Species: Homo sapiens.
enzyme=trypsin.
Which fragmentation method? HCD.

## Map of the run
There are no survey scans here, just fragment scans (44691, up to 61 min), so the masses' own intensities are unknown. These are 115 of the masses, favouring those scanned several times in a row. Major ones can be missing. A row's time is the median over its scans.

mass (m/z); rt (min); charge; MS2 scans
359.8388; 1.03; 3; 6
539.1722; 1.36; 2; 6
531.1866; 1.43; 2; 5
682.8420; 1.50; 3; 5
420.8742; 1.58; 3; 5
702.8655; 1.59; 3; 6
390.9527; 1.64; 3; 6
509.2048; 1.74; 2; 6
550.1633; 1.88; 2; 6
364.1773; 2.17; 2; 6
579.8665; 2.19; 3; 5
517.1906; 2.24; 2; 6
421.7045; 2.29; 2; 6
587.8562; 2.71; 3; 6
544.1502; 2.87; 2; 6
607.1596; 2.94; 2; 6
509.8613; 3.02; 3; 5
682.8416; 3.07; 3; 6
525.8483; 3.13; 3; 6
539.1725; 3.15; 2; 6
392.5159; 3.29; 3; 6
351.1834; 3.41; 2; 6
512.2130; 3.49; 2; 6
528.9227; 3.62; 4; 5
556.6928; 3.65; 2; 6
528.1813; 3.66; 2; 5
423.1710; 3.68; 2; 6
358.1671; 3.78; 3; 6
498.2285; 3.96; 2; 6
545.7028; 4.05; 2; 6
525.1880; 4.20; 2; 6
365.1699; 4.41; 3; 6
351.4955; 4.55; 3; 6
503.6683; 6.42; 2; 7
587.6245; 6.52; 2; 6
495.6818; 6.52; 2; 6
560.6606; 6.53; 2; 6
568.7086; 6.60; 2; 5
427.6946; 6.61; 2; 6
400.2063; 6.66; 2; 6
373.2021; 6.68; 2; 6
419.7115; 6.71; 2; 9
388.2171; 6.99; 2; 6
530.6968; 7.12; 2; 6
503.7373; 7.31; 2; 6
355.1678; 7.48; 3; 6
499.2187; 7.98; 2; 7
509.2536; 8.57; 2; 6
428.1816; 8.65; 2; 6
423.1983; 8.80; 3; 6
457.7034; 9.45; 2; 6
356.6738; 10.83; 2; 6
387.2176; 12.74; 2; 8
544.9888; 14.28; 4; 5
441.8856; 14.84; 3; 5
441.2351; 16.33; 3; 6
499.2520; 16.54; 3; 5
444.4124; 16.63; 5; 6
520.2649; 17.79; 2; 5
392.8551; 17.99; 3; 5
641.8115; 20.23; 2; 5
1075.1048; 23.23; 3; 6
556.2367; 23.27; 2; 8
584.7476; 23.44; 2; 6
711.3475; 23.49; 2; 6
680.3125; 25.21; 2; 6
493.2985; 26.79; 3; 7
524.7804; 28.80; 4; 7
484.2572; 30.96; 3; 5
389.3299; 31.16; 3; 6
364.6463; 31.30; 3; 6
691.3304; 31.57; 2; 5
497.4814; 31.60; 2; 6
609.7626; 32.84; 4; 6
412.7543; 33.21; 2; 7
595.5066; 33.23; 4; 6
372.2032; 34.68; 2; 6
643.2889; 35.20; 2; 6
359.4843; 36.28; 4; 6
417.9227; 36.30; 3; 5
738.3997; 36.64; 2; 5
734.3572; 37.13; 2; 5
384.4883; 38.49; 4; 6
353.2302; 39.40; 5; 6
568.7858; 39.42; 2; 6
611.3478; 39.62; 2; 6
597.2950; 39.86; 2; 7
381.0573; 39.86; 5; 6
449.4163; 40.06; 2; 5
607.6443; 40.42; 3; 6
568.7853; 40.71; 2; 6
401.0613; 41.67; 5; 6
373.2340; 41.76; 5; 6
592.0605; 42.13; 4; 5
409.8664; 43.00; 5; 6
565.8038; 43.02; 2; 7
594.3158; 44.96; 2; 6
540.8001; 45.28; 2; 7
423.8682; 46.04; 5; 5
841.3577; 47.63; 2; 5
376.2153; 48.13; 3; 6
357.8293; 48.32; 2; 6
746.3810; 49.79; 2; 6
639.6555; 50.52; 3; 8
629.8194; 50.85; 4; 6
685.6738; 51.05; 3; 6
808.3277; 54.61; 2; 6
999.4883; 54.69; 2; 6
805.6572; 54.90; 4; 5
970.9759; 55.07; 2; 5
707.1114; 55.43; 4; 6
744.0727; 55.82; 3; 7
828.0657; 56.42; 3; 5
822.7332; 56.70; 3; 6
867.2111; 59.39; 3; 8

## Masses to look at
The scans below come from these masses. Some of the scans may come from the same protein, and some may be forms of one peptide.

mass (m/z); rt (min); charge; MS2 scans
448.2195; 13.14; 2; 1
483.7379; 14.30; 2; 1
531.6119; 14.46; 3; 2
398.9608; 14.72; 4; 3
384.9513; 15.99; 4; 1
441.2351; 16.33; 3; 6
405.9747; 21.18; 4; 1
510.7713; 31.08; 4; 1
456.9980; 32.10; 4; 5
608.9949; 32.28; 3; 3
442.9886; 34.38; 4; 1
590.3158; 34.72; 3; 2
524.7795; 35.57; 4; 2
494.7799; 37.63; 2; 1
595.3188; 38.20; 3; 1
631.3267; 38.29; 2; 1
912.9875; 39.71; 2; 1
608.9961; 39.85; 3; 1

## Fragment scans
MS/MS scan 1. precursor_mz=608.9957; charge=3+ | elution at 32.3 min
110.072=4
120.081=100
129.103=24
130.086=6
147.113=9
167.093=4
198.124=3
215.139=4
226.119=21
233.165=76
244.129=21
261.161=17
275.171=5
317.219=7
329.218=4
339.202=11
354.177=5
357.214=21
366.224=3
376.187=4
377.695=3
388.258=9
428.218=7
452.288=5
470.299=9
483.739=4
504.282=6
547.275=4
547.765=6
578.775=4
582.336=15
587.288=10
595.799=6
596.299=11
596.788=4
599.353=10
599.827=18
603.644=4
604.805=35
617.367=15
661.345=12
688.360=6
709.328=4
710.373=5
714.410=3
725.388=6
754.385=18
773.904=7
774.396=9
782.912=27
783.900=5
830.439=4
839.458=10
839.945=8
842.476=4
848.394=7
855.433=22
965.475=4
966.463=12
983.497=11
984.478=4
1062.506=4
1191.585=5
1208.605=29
First choice: FLDKLPQQTGDH[Carbamidomethyl]AGIK (90%)
From: Stimulator of interferon genes protein (STING1, Q86WV6)
What each peak is:
mz,ion
120.081,F immonium
233.165,a2
604.805,y11 2+
1208.605,y11
782.912,y14 2+
129.103,y1-H2O
855.433,y8
357.214,int(LDK)
226.119,int(PQ)
244.129,b4-NH3 2+
754.385,y7
261.161,b2
617.367,b5
582.336,y5
966.463,y9-NH3
661.345,y12 2+
339.202,int(LPQ)
596.299,y11-NH3 2+
983.497,y9
599.353,b5-H2O
839.458,y15 2+
147.113,y1
470.299,int(LDKL)
388.258,y4
773.904,y14-H2O 2+
428.218,y8 2+
317.219,y3
504.282,b4
547.765,y10-NH3 2+
130.086,y1-NH3
595.799,y11-H2O 2+
725.388,y13 2+
1191.585,y11-NH3
354.177,int(PQQ)
483.739,y9-NH3 2+
376.187,b3
842.476,b7
965.475,y9-H2O
547.275,y10-H2O 2+
110.072,H immonium
830.439,y15-H2O 2+
377.695,y7 2+
198.124,int(PQ-CO)
714.410,b6

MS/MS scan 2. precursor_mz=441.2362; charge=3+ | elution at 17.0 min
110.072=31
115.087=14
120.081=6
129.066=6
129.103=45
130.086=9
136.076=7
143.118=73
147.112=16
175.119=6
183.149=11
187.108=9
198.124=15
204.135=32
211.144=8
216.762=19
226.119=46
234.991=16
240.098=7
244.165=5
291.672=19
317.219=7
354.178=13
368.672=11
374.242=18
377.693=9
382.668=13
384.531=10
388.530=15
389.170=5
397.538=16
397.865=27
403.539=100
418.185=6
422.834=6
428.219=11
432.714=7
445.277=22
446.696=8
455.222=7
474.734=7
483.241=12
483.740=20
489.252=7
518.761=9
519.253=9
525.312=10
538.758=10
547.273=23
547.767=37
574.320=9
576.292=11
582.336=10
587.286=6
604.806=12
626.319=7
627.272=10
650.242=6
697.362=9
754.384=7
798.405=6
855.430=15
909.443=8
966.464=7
First choice: unknown

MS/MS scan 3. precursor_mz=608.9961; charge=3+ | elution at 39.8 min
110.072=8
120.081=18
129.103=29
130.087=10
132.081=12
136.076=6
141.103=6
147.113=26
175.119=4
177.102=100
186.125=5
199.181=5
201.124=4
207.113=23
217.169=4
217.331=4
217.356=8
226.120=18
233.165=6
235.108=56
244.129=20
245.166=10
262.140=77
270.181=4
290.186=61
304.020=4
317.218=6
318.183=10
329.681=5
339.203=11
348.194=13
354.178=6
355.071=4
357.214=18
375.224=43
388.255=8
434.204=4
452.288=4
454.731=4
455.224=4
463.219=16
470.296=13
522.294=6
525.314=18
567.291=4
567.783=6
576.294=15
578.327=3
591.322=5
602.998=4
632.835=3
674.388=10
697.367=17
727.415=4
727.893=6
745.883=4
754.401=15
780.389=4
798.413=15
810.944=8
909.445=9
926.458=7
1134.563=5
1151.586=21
Same precursor as scan 1, but 8 min later. A modification may sit on another residue here, which would move the fragments between the two sites. Recurring here: scan 1's y1, y3 and y4.
First choice: [Carbamidomethyl]-FLDKLPQQTGDHAGIK (80%)
From: Stimulator of interferon genes protein (STING1, Q86WV6), if the peptide is right
What each peak is:
mz,ion
177.102,a1
290.186,a2
129.103,y1-H2O
147.113,y1
1151.586,y11
244.129,int(DK)
357.214,int(LDK)
120.081,F immonium
226.120,int(PQ)
525.314,y5
697.367,y7
754.401,y14 2+
798.413,y8
576.294,y11 2+
470.296,int(LDKL)
339.203,int(LPQ)
318.183,b2
674.388,b5
130.087,y1-NH3
909.445,y9-NH3
110.072,H immonium
388.255,y4
810.944,y15 2+
926.458,y9
354.178,int(PQQ)
317.218,y3
567.783,y11-NH3 2+
1134.563,y11-NH3
455.224,y9-NH3 2+
745.883,b13-H2O 2+
454.731,y9-H2O 2+
780.389,y8-H2O
602.998,precursor-H2O 3+
567.291,y11-H2O 2+
632.835,y12 2+

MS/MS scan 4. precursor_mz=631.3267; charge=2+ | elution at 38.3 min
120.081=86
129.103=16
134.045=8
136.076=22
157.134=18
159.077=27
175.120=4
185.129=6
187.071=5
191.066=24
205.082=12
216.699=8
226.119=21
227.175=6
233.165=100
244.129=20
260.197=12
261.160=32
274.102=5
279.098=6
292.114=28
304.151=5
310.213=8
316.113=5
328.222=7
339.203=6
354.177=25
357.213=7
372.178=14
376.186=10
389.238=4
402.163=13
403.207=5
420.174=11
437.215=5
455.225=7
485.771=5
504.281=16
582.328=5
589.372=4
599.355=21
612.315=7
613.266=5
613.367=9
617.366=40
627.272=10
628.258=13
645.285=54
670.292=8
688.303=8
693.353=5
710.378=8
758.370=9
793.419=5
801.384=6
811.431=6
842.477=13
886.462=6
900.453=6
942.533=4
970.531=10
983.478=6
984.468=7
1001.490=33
Against scan 1, the neutral mass is about 563.33 Da lighter. Recurring here: that scan's b2, b3, b4, b5 and b7. Shifted by that mass: scan 1's y8 to 292.114 (y3 here), y9 to 420.174 (y4 here), y11 to 645.285 (y6 here).
First choice: FLDKLPQQTGD (99%)
From: Stimulator of interferon genes protein (STING1, Q86WV6)
What each peak is:
mz,ion
233.165,a2
120.081,F immonium
645.285,y6
617.366,b5
1001.490,y9
261.160,b2
292.114,y3
159.077,int(TG)
354.177,int(PQQ)
191.066,y2
226.119,int(PQ)
599.355,b5-H2O
244.129,int(DK)
504.281,b4
402.163,y4-H2O
628.258,y6-NH3
842.477,b7
420.174,y4
376.186,b3
970.531,b8
627.272,y6-H2O
758.370,y7
134.045,y1
357.213,int(LDK)
455.225,int(PQQT)
984.468,y9-NH3
983.478,y9-H2O
886.462,y8
339.203,int(LPQ)
485.771,b8 2+
274.102,y3-H2O
589.372,a5

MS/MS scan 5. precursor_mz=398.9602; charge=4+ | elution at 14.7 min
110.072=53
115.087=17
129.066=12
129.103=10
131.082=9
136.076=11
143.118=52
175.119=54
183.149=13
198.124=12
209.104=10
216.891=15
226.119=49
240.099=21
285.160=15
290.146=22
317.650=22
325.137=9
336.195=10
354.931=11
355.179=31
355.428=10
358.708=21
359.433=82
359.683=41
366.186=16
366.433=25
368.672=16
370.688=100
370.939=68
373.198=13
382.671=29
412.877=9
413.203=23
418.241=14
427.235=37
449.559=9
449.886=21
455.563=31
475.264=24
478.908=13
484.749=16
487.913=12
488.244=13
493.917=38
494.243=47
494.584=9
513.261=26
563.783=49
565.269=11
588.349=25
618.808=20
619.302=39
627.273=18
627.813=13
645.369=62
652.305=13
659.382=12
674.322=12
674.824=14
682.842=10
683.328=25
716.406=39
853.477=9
First choice: LPQQTGDHAGIK[Carbamidomethyl]DR (70%)
From: Stimulator of interferon genes protein (STING1, Q86WV6), if the peptide is right
What each peak is:
mz,ion
370.688,y13 4+
370.939,y13 4+ isotope
645.369,y5
175.119,y1
110.072,H immonium
226.119,int(PQ)
563.783,y10 2+
494.243,b10-H2O 2+
716.406,y6
619.302,y11-NH3 2+
493.917,y13 3+
427.235,y7 2+
513.261,y9 2+
683.328,y12-NH3 2+
588.349,y4
475.264,y3
290.146,y2
358.708,y6 2+
618.808,y11-H2O 2+
627.273,int(PQQTGD)
484.749,y8 2+
285.160,y7 3+
183.149,a2
627.813,y11 2+
129.066,int(AG)
198.124,int(PQ-CO)
209.104,int(HA)
682.842,y12-H2O 2+

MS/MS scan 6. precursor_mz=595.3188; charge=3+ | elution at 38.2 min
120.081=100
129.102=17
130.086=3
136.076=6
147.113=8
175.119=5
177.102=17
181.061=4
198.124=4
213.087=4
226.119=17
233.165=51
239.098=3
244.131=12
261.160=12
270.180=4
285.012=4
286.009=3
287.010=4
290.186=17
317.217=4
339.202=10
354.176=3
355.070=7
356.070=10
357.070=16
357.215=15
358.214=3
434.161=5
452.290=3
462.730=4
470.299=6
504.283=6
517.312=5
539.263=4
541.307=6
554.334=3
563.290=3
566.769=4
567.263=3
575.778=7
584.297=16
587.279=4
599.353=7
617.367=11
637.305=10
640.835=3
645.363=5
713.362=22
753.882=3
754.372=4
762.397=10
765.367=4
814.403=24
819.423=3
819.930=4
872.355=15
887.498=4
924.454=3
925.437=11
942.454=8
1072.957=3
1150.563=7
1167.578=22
Compared with scan 1, the neutral mass is about 41.03 Da lighter. Shared peaks include scan 1's b2, b4, b5, y1 and y3. Shifted by that mass: scan 1's y5 to 541.307, y7 to 713.362, y8 to 814.403, y9 to 942.454, y11 to 1167.578.
First choice: FLDKLPQQTGDH[Oxidation]AGIK (70%)
From: Stimulator of interferon genes protein (STING1, Q86WV6), if the peptide is right
What each peak is:
mz,ion
120.081,F immonium
233.165,a2
814.403,y8
1167.578,y11
713.362,y7
226.119,int(PQ)
129.102,y1-H2O
584.297,y11 2+
357.215,int(LDK)
244.131,b4-NH3 2+
261.160,b2
925.437,y9-NH3
617.367,b5
339.202,int(LPQ)
762.397,y14 2+
147.113,y1
942.454,y9
599.353,b5-H2O
575.778,y11-NH3 2+
1150.563,y11-NH3
504.283,b4
470.299,int(LDKL)
541.307,y5
462.730,y9-H2O 2+
819.930,b15 2+ isotope
317.217,y3
754.372,b14-NH3 2+
198.124,int(PQ-CO)
354.176,int(PQQ)
130.086,y1-NH3
924.454,y9-H2O
640.835,y12 2+
753.882,b14-H2O 2+
819.423,b15 2+

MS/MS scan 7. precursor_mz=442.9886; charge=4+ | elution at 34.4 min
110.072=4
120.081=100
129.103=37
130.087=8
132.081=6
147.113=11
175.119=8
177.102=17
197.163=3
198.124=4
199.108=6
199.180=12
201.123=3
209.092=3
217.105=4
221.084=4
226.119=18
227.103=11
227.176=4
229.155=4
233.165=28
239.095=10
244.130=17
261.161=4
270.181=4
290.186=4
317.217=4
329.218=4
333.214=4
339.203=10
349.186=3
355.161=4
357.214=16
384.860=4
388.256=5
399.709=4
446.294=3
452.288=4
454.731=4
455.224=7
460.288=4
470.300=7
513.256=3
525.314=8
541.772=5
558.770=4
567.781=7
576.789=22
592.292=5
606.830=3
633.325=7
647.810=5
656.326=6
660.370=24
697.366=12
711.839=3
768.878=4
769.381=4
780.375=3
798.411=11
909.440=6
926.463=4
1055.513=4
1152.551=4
Against scan 1, the neutral mass is about 56.04 Da lighter. Recurring here: that scan's b2, y1, y3 and y4. Moved by the same mass, divided by the ion's charge: scan 1's y11 2+ to 576.789, y12 2+ to 633.325.
First choice: FLDKLPQ[Deamidated]QTGDHAGIK (75%); or FLDKLPQQ[Deamidated]TGDHAGIK (25%)
The fragments leave the site open.
From: Stimulator of interferon genes protein (STING1, Q86WV6)
What each peak is (first sequence):
mz,ion
120.081,F immonium
129.103,y1-H2O
233.165,a2
576.789,y11 2+
244.130,b4-NH3 2+
357.214,int(LDK)
697.366,y7
147.113,y1
798.411,y8
227.103,int(PQ[Deamidated])
525.314,y5
130.087,y1-NH3
470.300,int(LDKL)
567.781,y11-H2O 2+
633.325,y12 2+
455.224,y9-NH3 2+
909.440,y9-NH3
199.108,int(PQ[Deamidated]-CO)
388.256,y4
926.463,y9
317.217,y3
454.731,y9-H2O 2+
110.072,H immonium
355.161,int(PQ[Deamidated]Q)
261.161,b2
1055.513,y10
399.709,y8 2+
384.860,y11 3+
349.186,y7 2+

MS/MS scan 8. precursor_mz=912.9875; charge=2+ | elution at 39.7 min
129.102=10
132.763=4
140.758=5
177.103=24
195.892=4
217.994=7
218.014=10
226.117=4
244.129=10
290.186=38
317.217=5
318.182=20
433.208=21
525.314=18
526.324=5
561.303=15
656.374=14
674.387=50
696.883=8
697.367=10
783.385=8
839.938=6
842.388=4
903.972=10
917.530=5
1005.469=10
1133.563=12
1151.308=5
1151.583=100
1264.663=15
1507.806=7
First choice: [Carbamidomethyl]-FLDKLPQQTGDHAGIK (70%)
From: Stimulator of interferon genes protein (STING1, Q86WV6), if the peptide is right
What each peak is:
mz,ion
1151.583,y11
674.387,b5
290.186,a2
177.103,a1
433.208,b3
318.182,b2
525.314,y5
561.303,b4
1264.663,y12
656.374,b5-H2O
1133.563,y11-H2O
244.129,int(DK)
697.367,y7
129.102,y1-H2O
903.972,precursor-H2O 2+
783.385,b14 2+
696.883,y13 2+
1507.806,y14
839.938,b15 2+
317.217,y3
226.117,int(PQ)

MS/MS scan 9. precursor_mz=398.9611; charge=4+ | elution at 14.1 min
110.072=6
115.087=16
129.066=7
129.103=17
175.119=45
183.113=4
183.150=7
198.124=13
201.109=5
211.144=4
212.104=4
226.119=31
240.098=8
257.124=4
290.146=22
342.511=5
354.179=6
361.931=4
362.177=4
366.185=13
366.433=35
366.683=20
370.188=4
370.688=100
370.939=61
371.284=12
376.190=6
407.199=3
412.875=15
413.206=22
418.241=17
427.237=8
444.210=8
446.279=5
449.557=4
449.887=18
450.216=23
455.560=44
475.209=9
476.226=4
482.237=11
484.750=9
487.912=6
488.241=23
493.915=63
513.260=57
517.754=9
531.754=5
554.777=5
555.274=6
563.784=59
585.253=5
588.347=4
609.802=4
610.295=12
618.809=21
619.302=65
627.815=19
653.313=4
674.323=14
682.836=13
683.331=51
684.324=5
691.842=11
First choice: LPQQTGDH[Carbamidomethyl]AGIKDR (70%)
From: Stimulator of interferon genes protein (STING1, Q86WV6), if the peptide is right
What each peak is:
mz,ion
370.688,y13 4+
619.302,y11-NH3 2+
493.915,y13 3+
370.939,y13 4+ isotope
563.784,y10 2+
513.260,y9 2+
683.331,y12-NH3 2+
175.119,y1
226.119,int(PQ)
290.146,y2
618.809,y11-H2O 2+
627.815,y11 2+
418.241,y3
198.124,int(PQ-CO)
682.836,y12-H2O 2+
691.842,y12 2+
484.750,y8 2+
427.237,y7 2+
183.150,a2
129.066,int(AG)
354.179,int(PQQ)
555.274,y10-NH3 2+
110.072,H immonium
376.190,y10 3+
554.777,y10-H2O 2+
342.511,y9 3+
531.754,b10 2+
201.109,y3-NH3 2+
588.347,y5
211.144,b2
257.124,int(QQ)

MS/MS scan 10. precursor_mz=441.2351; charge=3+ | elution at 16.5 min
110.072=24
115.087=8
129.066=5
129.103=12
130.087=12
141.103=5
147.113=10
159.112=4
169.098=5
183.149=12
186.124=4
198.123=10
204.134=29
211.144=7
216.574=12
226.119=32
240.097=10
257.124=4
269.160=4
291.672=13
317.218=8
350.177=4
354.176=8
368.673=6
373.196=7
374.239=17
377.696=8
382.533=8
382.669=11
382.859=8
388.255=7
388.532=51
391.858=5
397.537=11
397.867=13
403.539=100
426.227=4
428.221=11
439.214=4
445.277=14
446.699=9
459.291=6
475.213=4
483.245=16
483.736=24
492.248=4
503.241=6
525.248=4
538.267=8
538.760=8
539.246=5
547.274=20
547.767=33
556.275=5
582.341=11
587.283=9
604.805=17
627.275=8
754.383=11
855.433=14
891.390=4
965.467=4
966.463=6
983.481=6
First choice: no reliable match

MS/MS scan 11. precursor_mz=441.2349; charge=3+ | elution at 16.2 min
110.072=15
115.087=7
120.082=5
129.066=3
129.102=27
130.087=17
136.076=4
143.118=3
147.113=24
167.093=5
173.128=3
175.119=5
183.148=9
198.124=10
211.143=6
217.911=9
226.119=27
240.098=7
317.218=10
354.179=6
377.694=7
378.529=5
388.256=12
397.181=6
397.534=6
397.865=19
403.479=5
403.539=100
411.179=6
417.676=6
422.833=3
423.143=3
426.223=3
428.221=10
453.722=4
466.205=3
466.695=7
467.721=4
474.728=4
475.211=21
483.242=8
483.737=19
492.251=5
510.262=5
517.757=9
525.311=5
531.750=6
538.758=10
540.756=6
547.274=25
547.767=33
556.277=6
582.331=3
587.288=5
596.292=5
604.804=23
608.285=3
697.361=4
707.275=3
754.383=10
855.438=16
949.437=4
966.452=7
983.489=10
First choice: LPQQTGD[Carbamidomethyl]HAGIK (40%); or LPQQTGDH[Carbamidomethyl]AGIK (35%)
The fragments leave the site open.
From: Stimulator of interferon genes protein (STING1, Q86WV6), if the peptide is right
What each peak is (first sequence):
mz,ion
403.539,y11 3+
547.767,y10-NH3 2+
226.119,int(PQ)
129.102,y1-H2O
547.274,y10-H2O 2+
147.113,y1
604.804,y11 2+
483.737,y9-NH3 2+
130.087,y1-NH3
855.438,y8
110.072,H immonium
388.256,y4
198.124,int(PQ-CO)
428.221,y8 2+
317.218,y3
754.383,y7
983.489,y9
183.148,a2
483.242,y9-H2O 2+
966.452,y9-NH3
377.694,y7 2+
211.143,b2
531.750,b10 2+
556.277,y10 2+
354.179,int(PQQ)
492.251,y9 2+
596.292,y11-NH3 2+
525.311,y5
467.721,b8 2+
697.361,y6
129.066,int(AG)

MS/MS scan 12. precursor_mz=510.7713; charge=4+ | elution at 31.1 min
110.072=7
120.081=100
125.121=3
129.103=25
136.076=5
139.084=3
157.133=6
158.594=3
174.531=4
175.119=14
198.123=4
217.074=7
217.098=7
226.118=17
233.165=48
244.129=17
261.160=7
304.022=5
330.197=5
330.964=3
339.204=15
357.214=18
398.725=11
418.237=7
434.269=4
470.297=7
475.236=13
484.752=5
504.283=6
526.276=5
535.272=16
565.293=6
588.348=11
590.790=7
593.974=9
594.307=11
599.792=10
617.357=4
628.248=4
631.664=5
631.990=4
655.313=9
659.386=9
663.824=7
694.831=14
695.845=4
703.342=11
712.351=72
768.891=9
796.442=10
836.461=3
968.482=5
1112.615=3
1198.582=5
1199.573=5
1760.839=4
Compared with scan 1, this peptide measures about 215.09 Da heavier. The peaks in common include scan 1's b2, b4 and b5. Shifted by that mass, divided by the ion's charge: scan 1's y9 to 1198.582 (y11 here), y11 2+ to 712.351 (y13 2+ here), y12 2+ to 768.891 (y14 2+ here).
First choice: FLDKLPQQ[Deamidated]TGDHAGIKDR (98%)
From: Stimulator of interferon genes protein (STING1, Q86WV6)
What each peak is:
mz,ion
120.081,F immonium
712.351,y13 2+
233.165,a2
357.214,int(LDK)
226.118,int(PQ)
244.129,b4-NH3 2+
535.272,y10 2+
339.204,int(LPQ)
175.119,y1
475.236,y13 3+
588.348,y5
594.307,y16 3+ isotope
398.725,y7 2+
703.342,y13-H2O 2+
796.442,y7
599.792,y11 2+
655.313,y12-NH3 2+
593.974,y16 3+
659.386,y6
768.891,y14 2+
261.160,b2
470.297,int(LDKL)
663.824,y12 2+
590.790,y11-H2O 2+
110.072,H immonium
418.237,y3
565.293,b10 2+
504.283,b4
330.197,y6 2+
968.482,y9
484.752,y9 2+
631.664,y17 3+
1198.582,y11
526.276,y10-H2O 2+
198.123,int(PQ-CO)
617.357,b5

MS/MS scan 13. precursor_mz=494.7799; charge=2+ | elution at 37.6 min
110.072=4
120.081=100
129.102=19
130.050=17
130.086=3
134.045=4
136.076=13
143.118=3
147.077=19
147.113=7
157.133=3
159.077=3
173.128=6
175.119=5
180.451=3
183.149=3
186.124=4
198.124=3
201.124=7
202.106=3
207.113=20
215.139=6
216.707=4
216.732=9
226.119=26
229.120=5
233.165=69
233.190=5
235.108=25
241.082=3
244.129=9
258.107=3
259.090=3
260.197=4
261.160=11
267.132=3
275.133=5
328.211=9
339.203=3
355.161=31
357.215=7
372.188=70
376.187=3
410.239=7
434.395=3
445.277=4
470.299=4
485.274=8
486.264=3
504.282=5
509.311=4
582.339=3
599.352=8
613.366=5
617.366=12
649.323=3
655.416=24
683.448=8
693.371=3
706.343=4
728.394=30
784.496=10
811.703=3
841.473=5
Against scan 4, the neutral mass is about 273.09 Da lighter. Shared peaks include that scan's b2, b3, b4 and b5. Shifted by that mass: scan 4's y4 to 147.077 (y1 here), y6 to 372.188 (y3 here), y7 to 485.274 (y4 here), y8 to 613.366 (y5 here), y9 to 728.394 (y6 here).
First choice: FLDKLPQQ (99%)
From: Stimulator of interferon genes protein (STING1, Q86WV6)
What each peak is:
mz,ion
120.081,F immonium
372.188,y3
233.165,a2
355.161,y3-NH3
728.394,y6
226.119,int(PQ)
147.077,y1
130.050,y1-NH3
617.366,b5
261.160,b2
244.129,b4-NH3 2+
599.352,b5-H2O
485.274,y4
201.124,int(LD-CO)
357.215,int(LDK)
841.473,y7
229.120,int(LD)
504.282,b4
275.133,y2
613.366,y5
470.299,int(LDKL)
198.124,int(PQ-CO)
339.203,int(LPQ)
376.187,b3
258.107,y2-NH3
486.264,precursor-NH3 2+

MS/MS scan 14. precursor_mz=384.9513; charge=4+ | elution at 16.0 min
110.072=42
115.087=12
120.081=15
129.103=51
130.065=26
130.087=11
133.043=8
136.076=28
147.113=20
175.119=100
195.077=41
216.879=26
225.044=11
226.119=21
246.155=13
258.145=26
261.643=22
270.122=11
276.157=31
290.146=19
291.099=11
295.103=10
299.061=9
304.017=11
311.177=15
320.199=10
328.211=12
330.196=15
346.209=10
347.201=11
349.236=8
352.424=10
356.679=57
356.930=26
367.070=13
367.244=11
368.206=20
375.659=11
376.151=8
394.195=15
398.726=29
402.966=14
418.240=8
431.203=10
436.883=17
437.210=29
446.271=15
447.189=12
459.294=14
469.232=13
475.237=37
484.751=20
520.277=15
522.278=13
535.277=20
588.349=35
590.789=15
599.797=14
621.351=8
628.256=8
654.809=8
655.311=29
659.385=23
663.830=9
Against scan 12, the neutral mass is about 503.28 Da lighter. Recurring here: that scan's y6, y6 2+, y7 2+, y9 2+, y10 2+, y11 2+, y12 2+ and y13 3+.
First choice: LPQQ[Deamidated]TGDHAGIKDR (85%); or LPQ[Deamidated]QTGDHAGIKDR (15%)
The fragments leave the site open.
From: Stimulator of interferon genes protein (STING1, Q86WV6)
What each peak is (first sequence):
mz,ion
175.119,y1
356.679,y13 4+
110.072,H immonium
475.237,y13 3+
588.349,y5
398.726,y7 2+
655.311,y12-NH3 2+
356.930,y13 4+ isotope
659.385,y6
535.277,y10 2+
484.751,y9 2+
290.146,y2
330.196,y6 2+
590.789,y11-H2O 2+
599.797,y11 2+
663.830,y12 2+
418.240,y3
628.256,int(PQQ[Deamidated]TGD)

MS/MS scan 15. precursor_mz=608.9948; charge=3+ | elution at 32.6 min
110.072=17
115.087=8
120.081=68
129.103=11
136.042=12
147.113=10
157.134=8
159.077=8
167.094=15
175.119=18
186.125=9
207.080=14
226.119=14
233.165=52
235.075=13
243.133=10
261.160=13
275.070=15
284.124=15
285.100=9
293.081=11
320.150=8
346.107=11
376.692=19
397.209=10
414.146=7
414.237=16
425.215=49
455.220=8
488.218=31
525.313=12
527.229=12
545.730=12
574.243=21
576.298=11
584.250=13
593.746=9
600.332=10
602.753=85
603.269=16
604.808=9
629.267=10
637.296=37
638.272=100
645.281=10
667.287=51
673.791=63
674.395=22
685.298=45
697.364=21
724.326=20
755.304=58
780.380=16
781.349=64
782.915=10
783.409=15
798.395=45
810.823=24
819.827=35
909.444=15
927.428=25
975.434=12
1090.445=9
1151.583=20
First choice: FLDK[Carbamidomethyl]LPQQTGDHAGIK (20%); or FLD[Carbamidomethyl]KLPQQTGDHAGIK (15%)
The fragments leave the site open.
From: Stimulator of interferon genes protein (STING1, Q86WV6), if the peptide is right
What each peak is (first sequence):
mz,ion
120.081,F immonium
233.165,a2
798.395,y8
674.395,b5
697.364,y7
1151.583,y11
110.072,H immonium
414.237,int(LDK[Carbamidomethyl])
909.444,y9-NH3
261.160,b2
525.313,y5
576.298,y11 2+
129.103,y1-H2O
147.113,y1
782.915,y14 2+
455.220,y9-NH3 2+

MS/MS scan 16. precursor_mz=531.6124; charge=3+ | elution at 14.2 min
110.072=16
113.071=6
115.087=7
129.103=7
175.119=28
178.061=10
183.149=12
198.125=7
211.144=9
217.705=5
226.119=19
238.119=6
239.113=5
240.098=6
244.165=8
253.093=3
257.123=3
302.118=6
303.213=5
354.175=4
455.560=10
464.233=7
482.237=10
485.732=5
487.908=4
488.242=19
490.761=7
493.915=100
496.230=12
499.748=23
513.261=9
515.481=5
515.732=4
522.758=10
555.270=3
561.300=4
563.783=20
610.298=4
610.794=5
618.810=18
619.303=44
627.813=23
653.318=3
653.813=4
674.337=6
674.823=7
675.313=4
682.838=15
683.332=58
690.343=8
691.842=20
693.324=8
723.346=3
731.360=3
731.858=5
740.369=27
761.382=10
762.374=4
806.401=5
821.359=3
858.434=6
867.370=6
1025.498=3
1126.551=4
First choice: LPQQTGD[Carbamidomethyl]HAGIKDR (30%)
From: Stimulator of interferon genes protein (STING1, Q86WV6), if the peptide is right
What each peak is:
mz,ion
493.915,y13 3+
683.332,y12-NH3 2+
619.303,y11-NH3 2+
175.119,y1
740.369,y13 2+
627.813,y11 2+
563.783,y10 2+
691.842,y12 2+
226.119,int(PQ)
618.810,y11-H2O 2+
110.072,H immonium
682.838,y12-H2O 2+
183.149,a2
513.261,y9 2+
211.144,b2
198.125,int(PQ-CO)
731.858,y13-NH3 2+
354.175,int(PQQ)
1126.551,y10
257.123,int(QQ)
731.360,y13-H2O 2+
555.270,y10-NH3 2+

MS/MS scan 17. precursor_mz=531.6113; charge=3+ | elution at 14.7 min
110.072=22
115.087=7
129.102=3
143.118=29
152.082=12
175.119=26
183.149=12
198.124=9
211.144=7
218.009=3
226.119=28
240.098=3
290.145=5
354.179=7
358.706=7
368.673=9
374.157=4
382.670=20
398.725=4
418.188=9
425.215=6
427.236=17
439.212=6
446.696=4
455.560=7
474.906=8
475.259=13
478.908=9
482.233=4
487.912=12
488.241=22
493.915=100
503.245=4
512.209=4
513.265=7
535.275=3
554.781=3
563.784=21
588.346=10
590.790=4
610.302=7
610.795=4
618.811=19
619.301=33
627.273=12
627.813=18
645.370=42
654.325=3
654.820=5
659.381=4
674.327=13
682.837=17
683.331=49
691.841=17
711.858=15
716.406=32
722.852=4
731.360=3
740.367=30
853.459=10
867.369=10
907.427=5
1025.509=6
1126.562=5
Against scan 14, the neutral mass is about 56.04 Da heavier. Shared peaks include that scan's y1 and y2. Moved by the same mass, divided by the ion's charge: scan 14's y11 2+ to 627.813, y12 2+ to 691.841, y13 3+ to 493.915.
First choice: LPQQTGDHAGIK[Carbamidomethyl]DR (85%)
From: Stimulator of interferon genes protein (STING1, Q86WV6)
What each peak is:
mz,ion
493.915,y13 3+
683.331,y12-NH3 2+
645.370,y5
619.301,y11-NH3 2+
716.406,y6
226.119,int(PQ)
175.119,y1
110.072,H immonium
563.784,y10 2+
618.811,y11-H2O 2+
627.813,y11 2+
427.236,y7 2+
682.837,y12-H2O 2+
691.841,y12 2+
475.259,y3
627.273,int(PQQTGD)
183.149,a2
853.459,y7
588.346,y4
198.124,int(PQ-CO)
211.144,b2
354.179,int(PQQ)
358.706,y6 2+
513.265,y9 2+
439.212,b8 2+
1025.509,y9
1126.562,y10
290.145,y2
503.245,b10 2+
731.360,y13-H2O 2+
554.781,y10-H2O 2+

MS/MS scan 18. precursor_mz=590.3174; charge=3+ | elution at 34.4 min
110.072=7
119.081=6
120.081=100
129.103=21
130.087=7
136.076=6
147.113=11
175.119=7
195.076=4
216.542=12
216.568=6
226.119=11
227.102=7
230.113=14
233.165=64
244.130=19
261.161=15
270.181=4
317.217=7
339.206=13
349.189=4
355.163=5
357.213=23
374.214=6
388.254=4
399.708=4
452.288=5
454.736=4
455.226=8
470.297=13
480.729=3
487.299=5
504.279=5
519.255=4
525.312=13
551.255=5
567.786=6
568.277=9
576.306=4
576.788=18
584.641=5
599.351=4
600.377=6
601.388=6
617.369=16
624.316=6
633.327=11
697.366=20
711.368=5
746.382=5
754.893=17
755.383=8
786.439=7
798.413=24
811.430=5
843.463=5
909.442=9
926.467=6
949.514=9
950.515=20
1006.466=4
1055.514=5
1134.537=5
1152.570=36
Relative to scan 1, this peptide measures about 56.03 Da lighter. Recurring here: that scan's b2, b4, b5, y1, y3 and y4. Moved by the same mass, divided by the ion's charge: scan 1's y11 to 1152.570, y11 2+ to 576.788, y12 2+ to 633.327, y14 2+ to 754.893, y15 2+ to 811.430.
First choice: FLDKLPQ[Deamidated]QTGDHAGIK (98%)
From: Stimulator of interferon genes protein (STING1, Q86WV6)
What each peak is:
mz,ion
120.081,F immonium
233.165,a2
1152.570,y11
798.413,y8
357.213,int(LDK)
129.103,y1-H2O
697.366,y7
244.130,b4-NH3 2+
576.788,y11 2+
754.893,y14 2+
617.369,b5
261.161,b2
230.113,int(QT)
470.297,int(LDKL)
525.312,y5
633.327,y12 2+
147.113,y1
568.277,y11-NH3 2+
909.442,y9-NH3
755.383,b14 2+
455.226,y9-NH3 2+
110.072,H immonium
130.087,y1-NH3
317.217,y3
227.102,int(PQ[Deamidated])
624.316,y12-H2O 2+
567.786,y11-H2O 2+
926.467,y9
811.430,y15 2+
843.463,b7
746.382,y14-NH3 2+
504.279,b4
584.641,precursor-NH3 3+
1134.537,y11-H2O
355.163,int(PQ[Deamidated]Q)
1055.514,y10
599.351,b5-H2O
399.708,y8 2+
519.255,y10-H2O 2+
454.736,y9-H2O 2+
388.254,y4
349.189,y7 2+

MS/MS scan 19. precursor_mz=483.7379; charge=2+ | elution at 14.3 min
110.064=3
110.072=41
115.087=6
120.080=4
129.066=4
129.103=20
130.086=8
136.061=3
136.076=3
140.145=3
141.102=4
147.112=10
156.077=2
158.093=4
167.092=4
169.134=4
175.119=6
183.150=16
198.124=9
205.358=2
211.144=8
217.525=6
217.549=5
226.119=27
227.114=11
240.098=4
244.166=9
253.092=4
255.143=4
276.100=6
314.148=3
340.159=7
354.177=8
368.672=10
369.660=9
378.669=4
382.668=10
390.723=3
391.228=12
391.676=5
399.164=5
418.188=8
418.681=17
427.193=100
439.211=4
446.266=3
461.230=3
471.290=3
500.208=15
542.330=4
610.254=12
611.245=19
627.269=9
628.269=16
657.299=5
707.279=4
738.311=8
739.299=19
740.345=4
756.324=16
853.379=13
Against scan 17, this peptide measures about 626.35 Da lighter. Shared peaks include scan 17's b2 and b8 2+. Moved by the same mass, divided by the ion's charge: scan 17's y7 to 227.114 (y2 here), y9 to 399.164 (y4 here), y10 to 500.208 (y5 here), y12 2+ to 378.669 (y7 2+ here).
First choice: LPQQTGDHA (99%)
From: Stimulator of interferon genes protein (STING1, Q86WV6)
What each peak is:
mz,ion
427.193,y8 2+
110.072,H immonium
226.119,int(PQ)
739.299,y7-NH3
611.245,y6-NH3
418.681,y8-NH3 2+
756.324,y7
628.269,y6
183.150,a2
500.208,y5
853.379,y8
610.254,y6-H2O
227.114,y2
627.269,int(PQQTGD)
198.124,int(PQ-CO)
369.660,y7-H2O 2+
211.144,b2
418.188,y8-H2O 2+
354.177,int(PQQ)
738.311,y7-H2O
399.164,y4
253.092,int(DH)
439.211,b8 2+
378.669,y7 2+

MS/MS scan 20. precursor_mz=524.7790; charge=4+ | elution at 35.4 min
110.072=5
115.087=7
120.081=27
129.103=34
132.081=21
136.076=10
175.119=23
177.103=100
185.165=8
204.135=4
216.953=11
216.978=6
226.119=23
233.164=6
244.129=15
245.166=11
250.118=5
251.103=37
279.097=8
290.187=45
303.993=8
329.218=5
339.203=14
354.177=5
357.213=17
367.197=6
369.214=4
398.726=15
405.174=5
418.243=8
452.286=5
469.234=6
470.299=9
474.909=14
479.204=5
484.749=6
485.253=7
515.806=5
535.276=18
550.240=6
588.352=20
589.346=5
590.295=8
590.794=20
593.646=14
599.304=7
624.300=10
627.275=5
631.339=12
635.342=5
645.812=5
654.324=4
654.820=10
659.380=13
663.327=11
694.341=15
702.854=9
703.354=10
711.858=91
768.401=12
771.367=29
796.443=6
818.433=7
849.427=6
First choice: [Carbamidomethyl]-FLDKLPQQTGDHAGIKDR (50%); or FLDK[Carbamidomethyl]LPQQTGDHAGIKDR (20%); or FLD[Carbamidomethyl]KLPQQTGDHAGIKDR (15%)
The fragments leave the site open.
From: Stimulator of interferon genes protein (STING1, Q86WV6)
What each peak is (first sequence):
mz,ion
177.103,a1
711.858,y13 2+
290.187,a2
120.081,F immonium
175.119,y1
226.119,int(PQ)
590.794,y11-NH3 2+
588.352,y5
535.276,y10 2+
357.213,int(LDK)
398.726,y7 2+
244.129,int(DK)
474.909,y13 3+
593.646,y16 3+
339.203,int(LPQ)
659.380,y6
768.401,y14 2+
631.339,y17 3+
663.327,y12 2+
654.820,y12-NH3 2+
703.354,y13-H2O 2+ isotope
470.299,int(LDKL)
702.854,y13-H2O 2+
590.295,y11-H2O 2+
418.243,y3
599.304,y11 2+
484.749,y9 2+
796.443,y7
627.275,int(PQQTGD)
110.072,H immonium
354.177,int(PQQ)
654.324,y12-H2O 2+

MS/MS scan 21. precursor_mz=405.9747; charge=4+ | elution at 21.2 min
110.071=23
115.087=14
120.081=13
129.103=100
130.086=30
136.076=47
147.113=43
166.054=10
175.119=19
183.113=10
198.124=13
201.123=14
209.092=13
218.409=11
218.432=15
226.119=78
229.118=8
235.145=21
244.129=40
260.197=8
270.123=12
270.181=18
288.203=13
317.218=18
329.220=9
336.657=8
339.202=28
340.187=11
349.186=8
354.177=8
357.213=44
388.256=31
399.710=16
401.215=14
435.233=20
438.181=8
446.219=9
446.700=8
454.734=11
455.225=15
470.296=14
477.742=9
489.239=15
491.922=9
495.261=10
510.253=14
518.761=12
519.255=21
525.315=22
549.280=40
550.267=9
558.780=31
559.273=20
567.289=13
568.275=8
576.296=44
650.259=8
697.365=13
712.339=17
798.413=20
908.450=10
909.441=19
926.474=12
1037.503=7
Against scan 1, the neutral mass is about 204.10 Da lighter. Recurring here: that scan's y1, y3 and y4.
First choice: LDKLPQQTGDHAGIK (99%)
From: Stimulator of interferon genes protein (STING1, Q86WV6)
What each peak is:
mz,ion
129.103,y1-H2O
226.119,int(PQ)
576.296,y11 2+
357.213,b3
147.113,y1
244.129,int(DK)
388.256,y4
130.086,y1-NH3
339.202,b3-H2O
110.071,H immonium
525.315,y5
519.255,y10-NH3 2+
798.413,y8
909.441,y9-NH3
317.218,y3
399.710,y8 2+
455.225,y9-NH3 2+
470.296,b4
201.123,a2
198.124,int(PQ-CO)
697.365,y7
567.289,y11-H2O 2+
518.761,y10-H2O 2+
926.474,y9
454.734,y9-H2O 2+
340.187,b3-NH3
908.450,y9-H2O
329.220,a3
349.186,y7 2+
229.118,b2
354.177,int(PQQ)
260.197,y2
1037.503,y10-NH3

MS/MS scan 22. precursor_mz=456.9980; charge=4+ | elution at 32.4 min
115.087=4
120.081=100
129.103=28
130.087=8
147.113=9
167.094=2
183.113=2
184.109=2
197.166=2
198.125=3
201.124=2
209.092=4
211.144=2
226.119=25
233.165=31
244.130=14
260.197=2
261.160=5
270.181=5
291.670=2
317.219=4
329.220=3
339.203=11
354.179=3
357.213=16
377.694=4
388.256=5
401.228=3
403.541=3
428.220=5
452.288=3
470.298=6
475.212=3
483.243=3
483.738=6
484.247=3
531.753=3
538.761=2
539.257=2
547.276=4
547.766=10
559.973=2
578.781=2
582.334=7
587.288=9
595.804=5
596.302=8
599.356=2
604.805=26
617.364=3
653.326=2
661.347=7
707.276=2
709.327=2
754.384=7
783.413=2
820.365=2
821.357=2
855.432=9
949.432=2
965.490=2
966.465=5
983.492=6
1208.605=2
Same neutral mass as scan 1, in a different charge state and at about the same time. The peaks in common include that scan's y7, y7 2+, y8, y8 2+, y9, y11, y11 2+ and y12 2+.
First choice: FLDKLPQQTGDH[Carbamidomethyl]AGIK (90%)
From: Stimulator of interferon genes protein (STING1, Q86WV6)
What each peak is:
mz,ion
120.081,F immonium
233.165,a2
129.103,y1-H2O
604.805,y11 2+
226.119,int(PQ)
357.213,int(LDK)
244.130,b4-NH3 2+
339.203,int(LPQ)
547.766,y10-NH3 2+
855.432,y8
147.113,y1
130.087,y1-NH3
754.384,y7
582.334,y5
661.347,y12 2+
483.738,y9-NH3 2+
470.298,int(LDKL)
983.492,y9
966.465,y9-NH3
428.220,y8 2+
261.160,b2
595.804,y11-H2O 2+
388.256,y4
317.219,y3
547.276,y10-H2O 2+
377.694,y7 2+
617.364,b5
403.541,y11 3+
354.179,int(PQQ)
198.125,int(PQ-CO)
483.243,y9-H2O 2+
599.356,b5-H2O
1208.605,y11
291.670,y5 2+
260.197,y2
211.144,int(LP)
559.973,y15 3+
965.490,y9-H2O

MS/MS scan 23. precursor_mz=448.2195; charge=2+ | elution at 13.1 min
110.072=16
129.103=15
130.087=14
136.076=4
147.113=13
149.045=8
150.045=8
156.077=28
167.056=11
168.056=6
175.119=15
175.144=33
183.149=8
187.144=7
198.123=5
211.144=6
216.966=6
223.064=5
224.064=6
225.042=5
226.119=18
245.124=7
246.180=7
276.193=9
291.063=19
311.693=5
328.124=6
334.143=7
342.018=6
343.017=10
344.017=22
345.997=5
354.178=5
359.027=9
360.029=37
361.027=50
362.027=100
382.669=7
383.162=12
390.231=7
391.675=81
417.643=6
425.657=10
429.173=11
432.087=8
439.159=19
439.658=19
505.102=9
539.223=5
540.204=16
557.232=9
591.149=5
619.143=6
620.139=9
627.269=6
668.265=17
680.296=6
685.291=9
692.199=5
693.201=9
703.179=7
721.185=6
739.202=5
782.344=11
Compared with scan 19, this peptide measures about 71.04 Da lighter. Recurring here: scan 19's b2. Shifted by that mass: scan 19's y2 to 156.077 (y1 here), y4 to 328.124 (y3 here), y5 to 429.173 (y4 here), y6 to 557.232 (y5 here), y7 to 685.291 (y6 here).
First choice: LPQQTGDH (99%)
From: Stimulator of interferon genes protein (STING1, Q86WV6)
What each peak is:
mz,ion
391.675,y7 2+
156.077,y1
668.265,y6-NH3
110.072,H immonium
540.204,y5-NH3
383.162,y7-NH3 2+
429.173,y4
782.344,y7
685.291,y6
557.232,y5
183.149,a2
334.143,y6-H2O 2+
382.669,y7-H2O 2+
328.124,y3
211.144,b2
539.223,y5-H2O
354.178,int(PQQ)

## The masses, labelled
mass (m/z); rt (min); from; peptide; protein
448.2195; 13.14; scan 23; LPQQTGDH; STING1
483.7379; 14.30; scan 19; LPQQTGDHA; STING1
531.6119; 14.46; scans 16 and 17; LPQQTGDHAGIK[Carbamidomethyl]DR; STING1
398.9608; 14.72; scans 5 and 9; LPQQTGDHAGIK[Carbamidomethyl]DR (uncertain); STING1, if the peptide is right
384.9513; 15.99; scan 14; LPQQ[Deamidated]TGDHAGIKDR (site uncertain); STING1
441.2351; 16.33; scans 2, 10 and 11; LPQQTGD[Carbamidomethyl]HAGIK (only a guess); STING1, if the peptide is right
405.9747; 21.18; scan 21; LDKLPQQTGDHAGIK; STING1
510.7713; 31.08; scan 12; FLDKLPQQ[Deamidated]TGDHAGIKDR; STING1
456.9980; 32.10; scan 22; FLDKLPQQTGDH[Carbamidomethyl]AGIK; STING1
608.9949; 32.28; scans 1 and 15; FLDKLPQQTGDH[Carbamidomethyl]AGIK; STING1
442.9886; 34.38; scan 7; FLDKLPQ[Deamidated]QTGDHAGIK (site uncertain); STING1
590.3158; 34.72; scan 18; FLDKLPQ[Deamidated]QTGDHAGIK; STING1
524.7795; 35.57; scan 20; [Carbamidomethyl]-FLDKLPQQTGDHAGIKDR (site uncertain); STING1
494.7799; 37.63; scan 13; FLDKLPQQ; STING1
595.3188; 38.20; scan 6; FLDKLPQQTGDH[Oxidation]AGIK (uncertain); STING1, if the peptide is right
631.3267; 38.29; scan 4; FLDKLPQQTGD; STING1
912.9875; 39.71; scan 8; [Carbamidomethyl]-FLDKLPQQTGDHAGIK (uncertain); STING1, if the peptide is right
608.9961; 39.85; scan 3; [Carbamidomethyl]-FLDKLPQQTGDHAGIK (uncertain); STING1, if the peptide is right

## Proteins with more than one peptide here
- Scans 1, 4, 7, 12, 13, 14, 17, 18, 19, 20, 21, 22 and 23: 8 peptides of Stimulator of interferon genes protein (STING1, Q86WV6). These scans cover residues 221-238 of its 379 residues. Scans 3, 5, 6, 8, 9, 11, 15 and 16 may belong here too.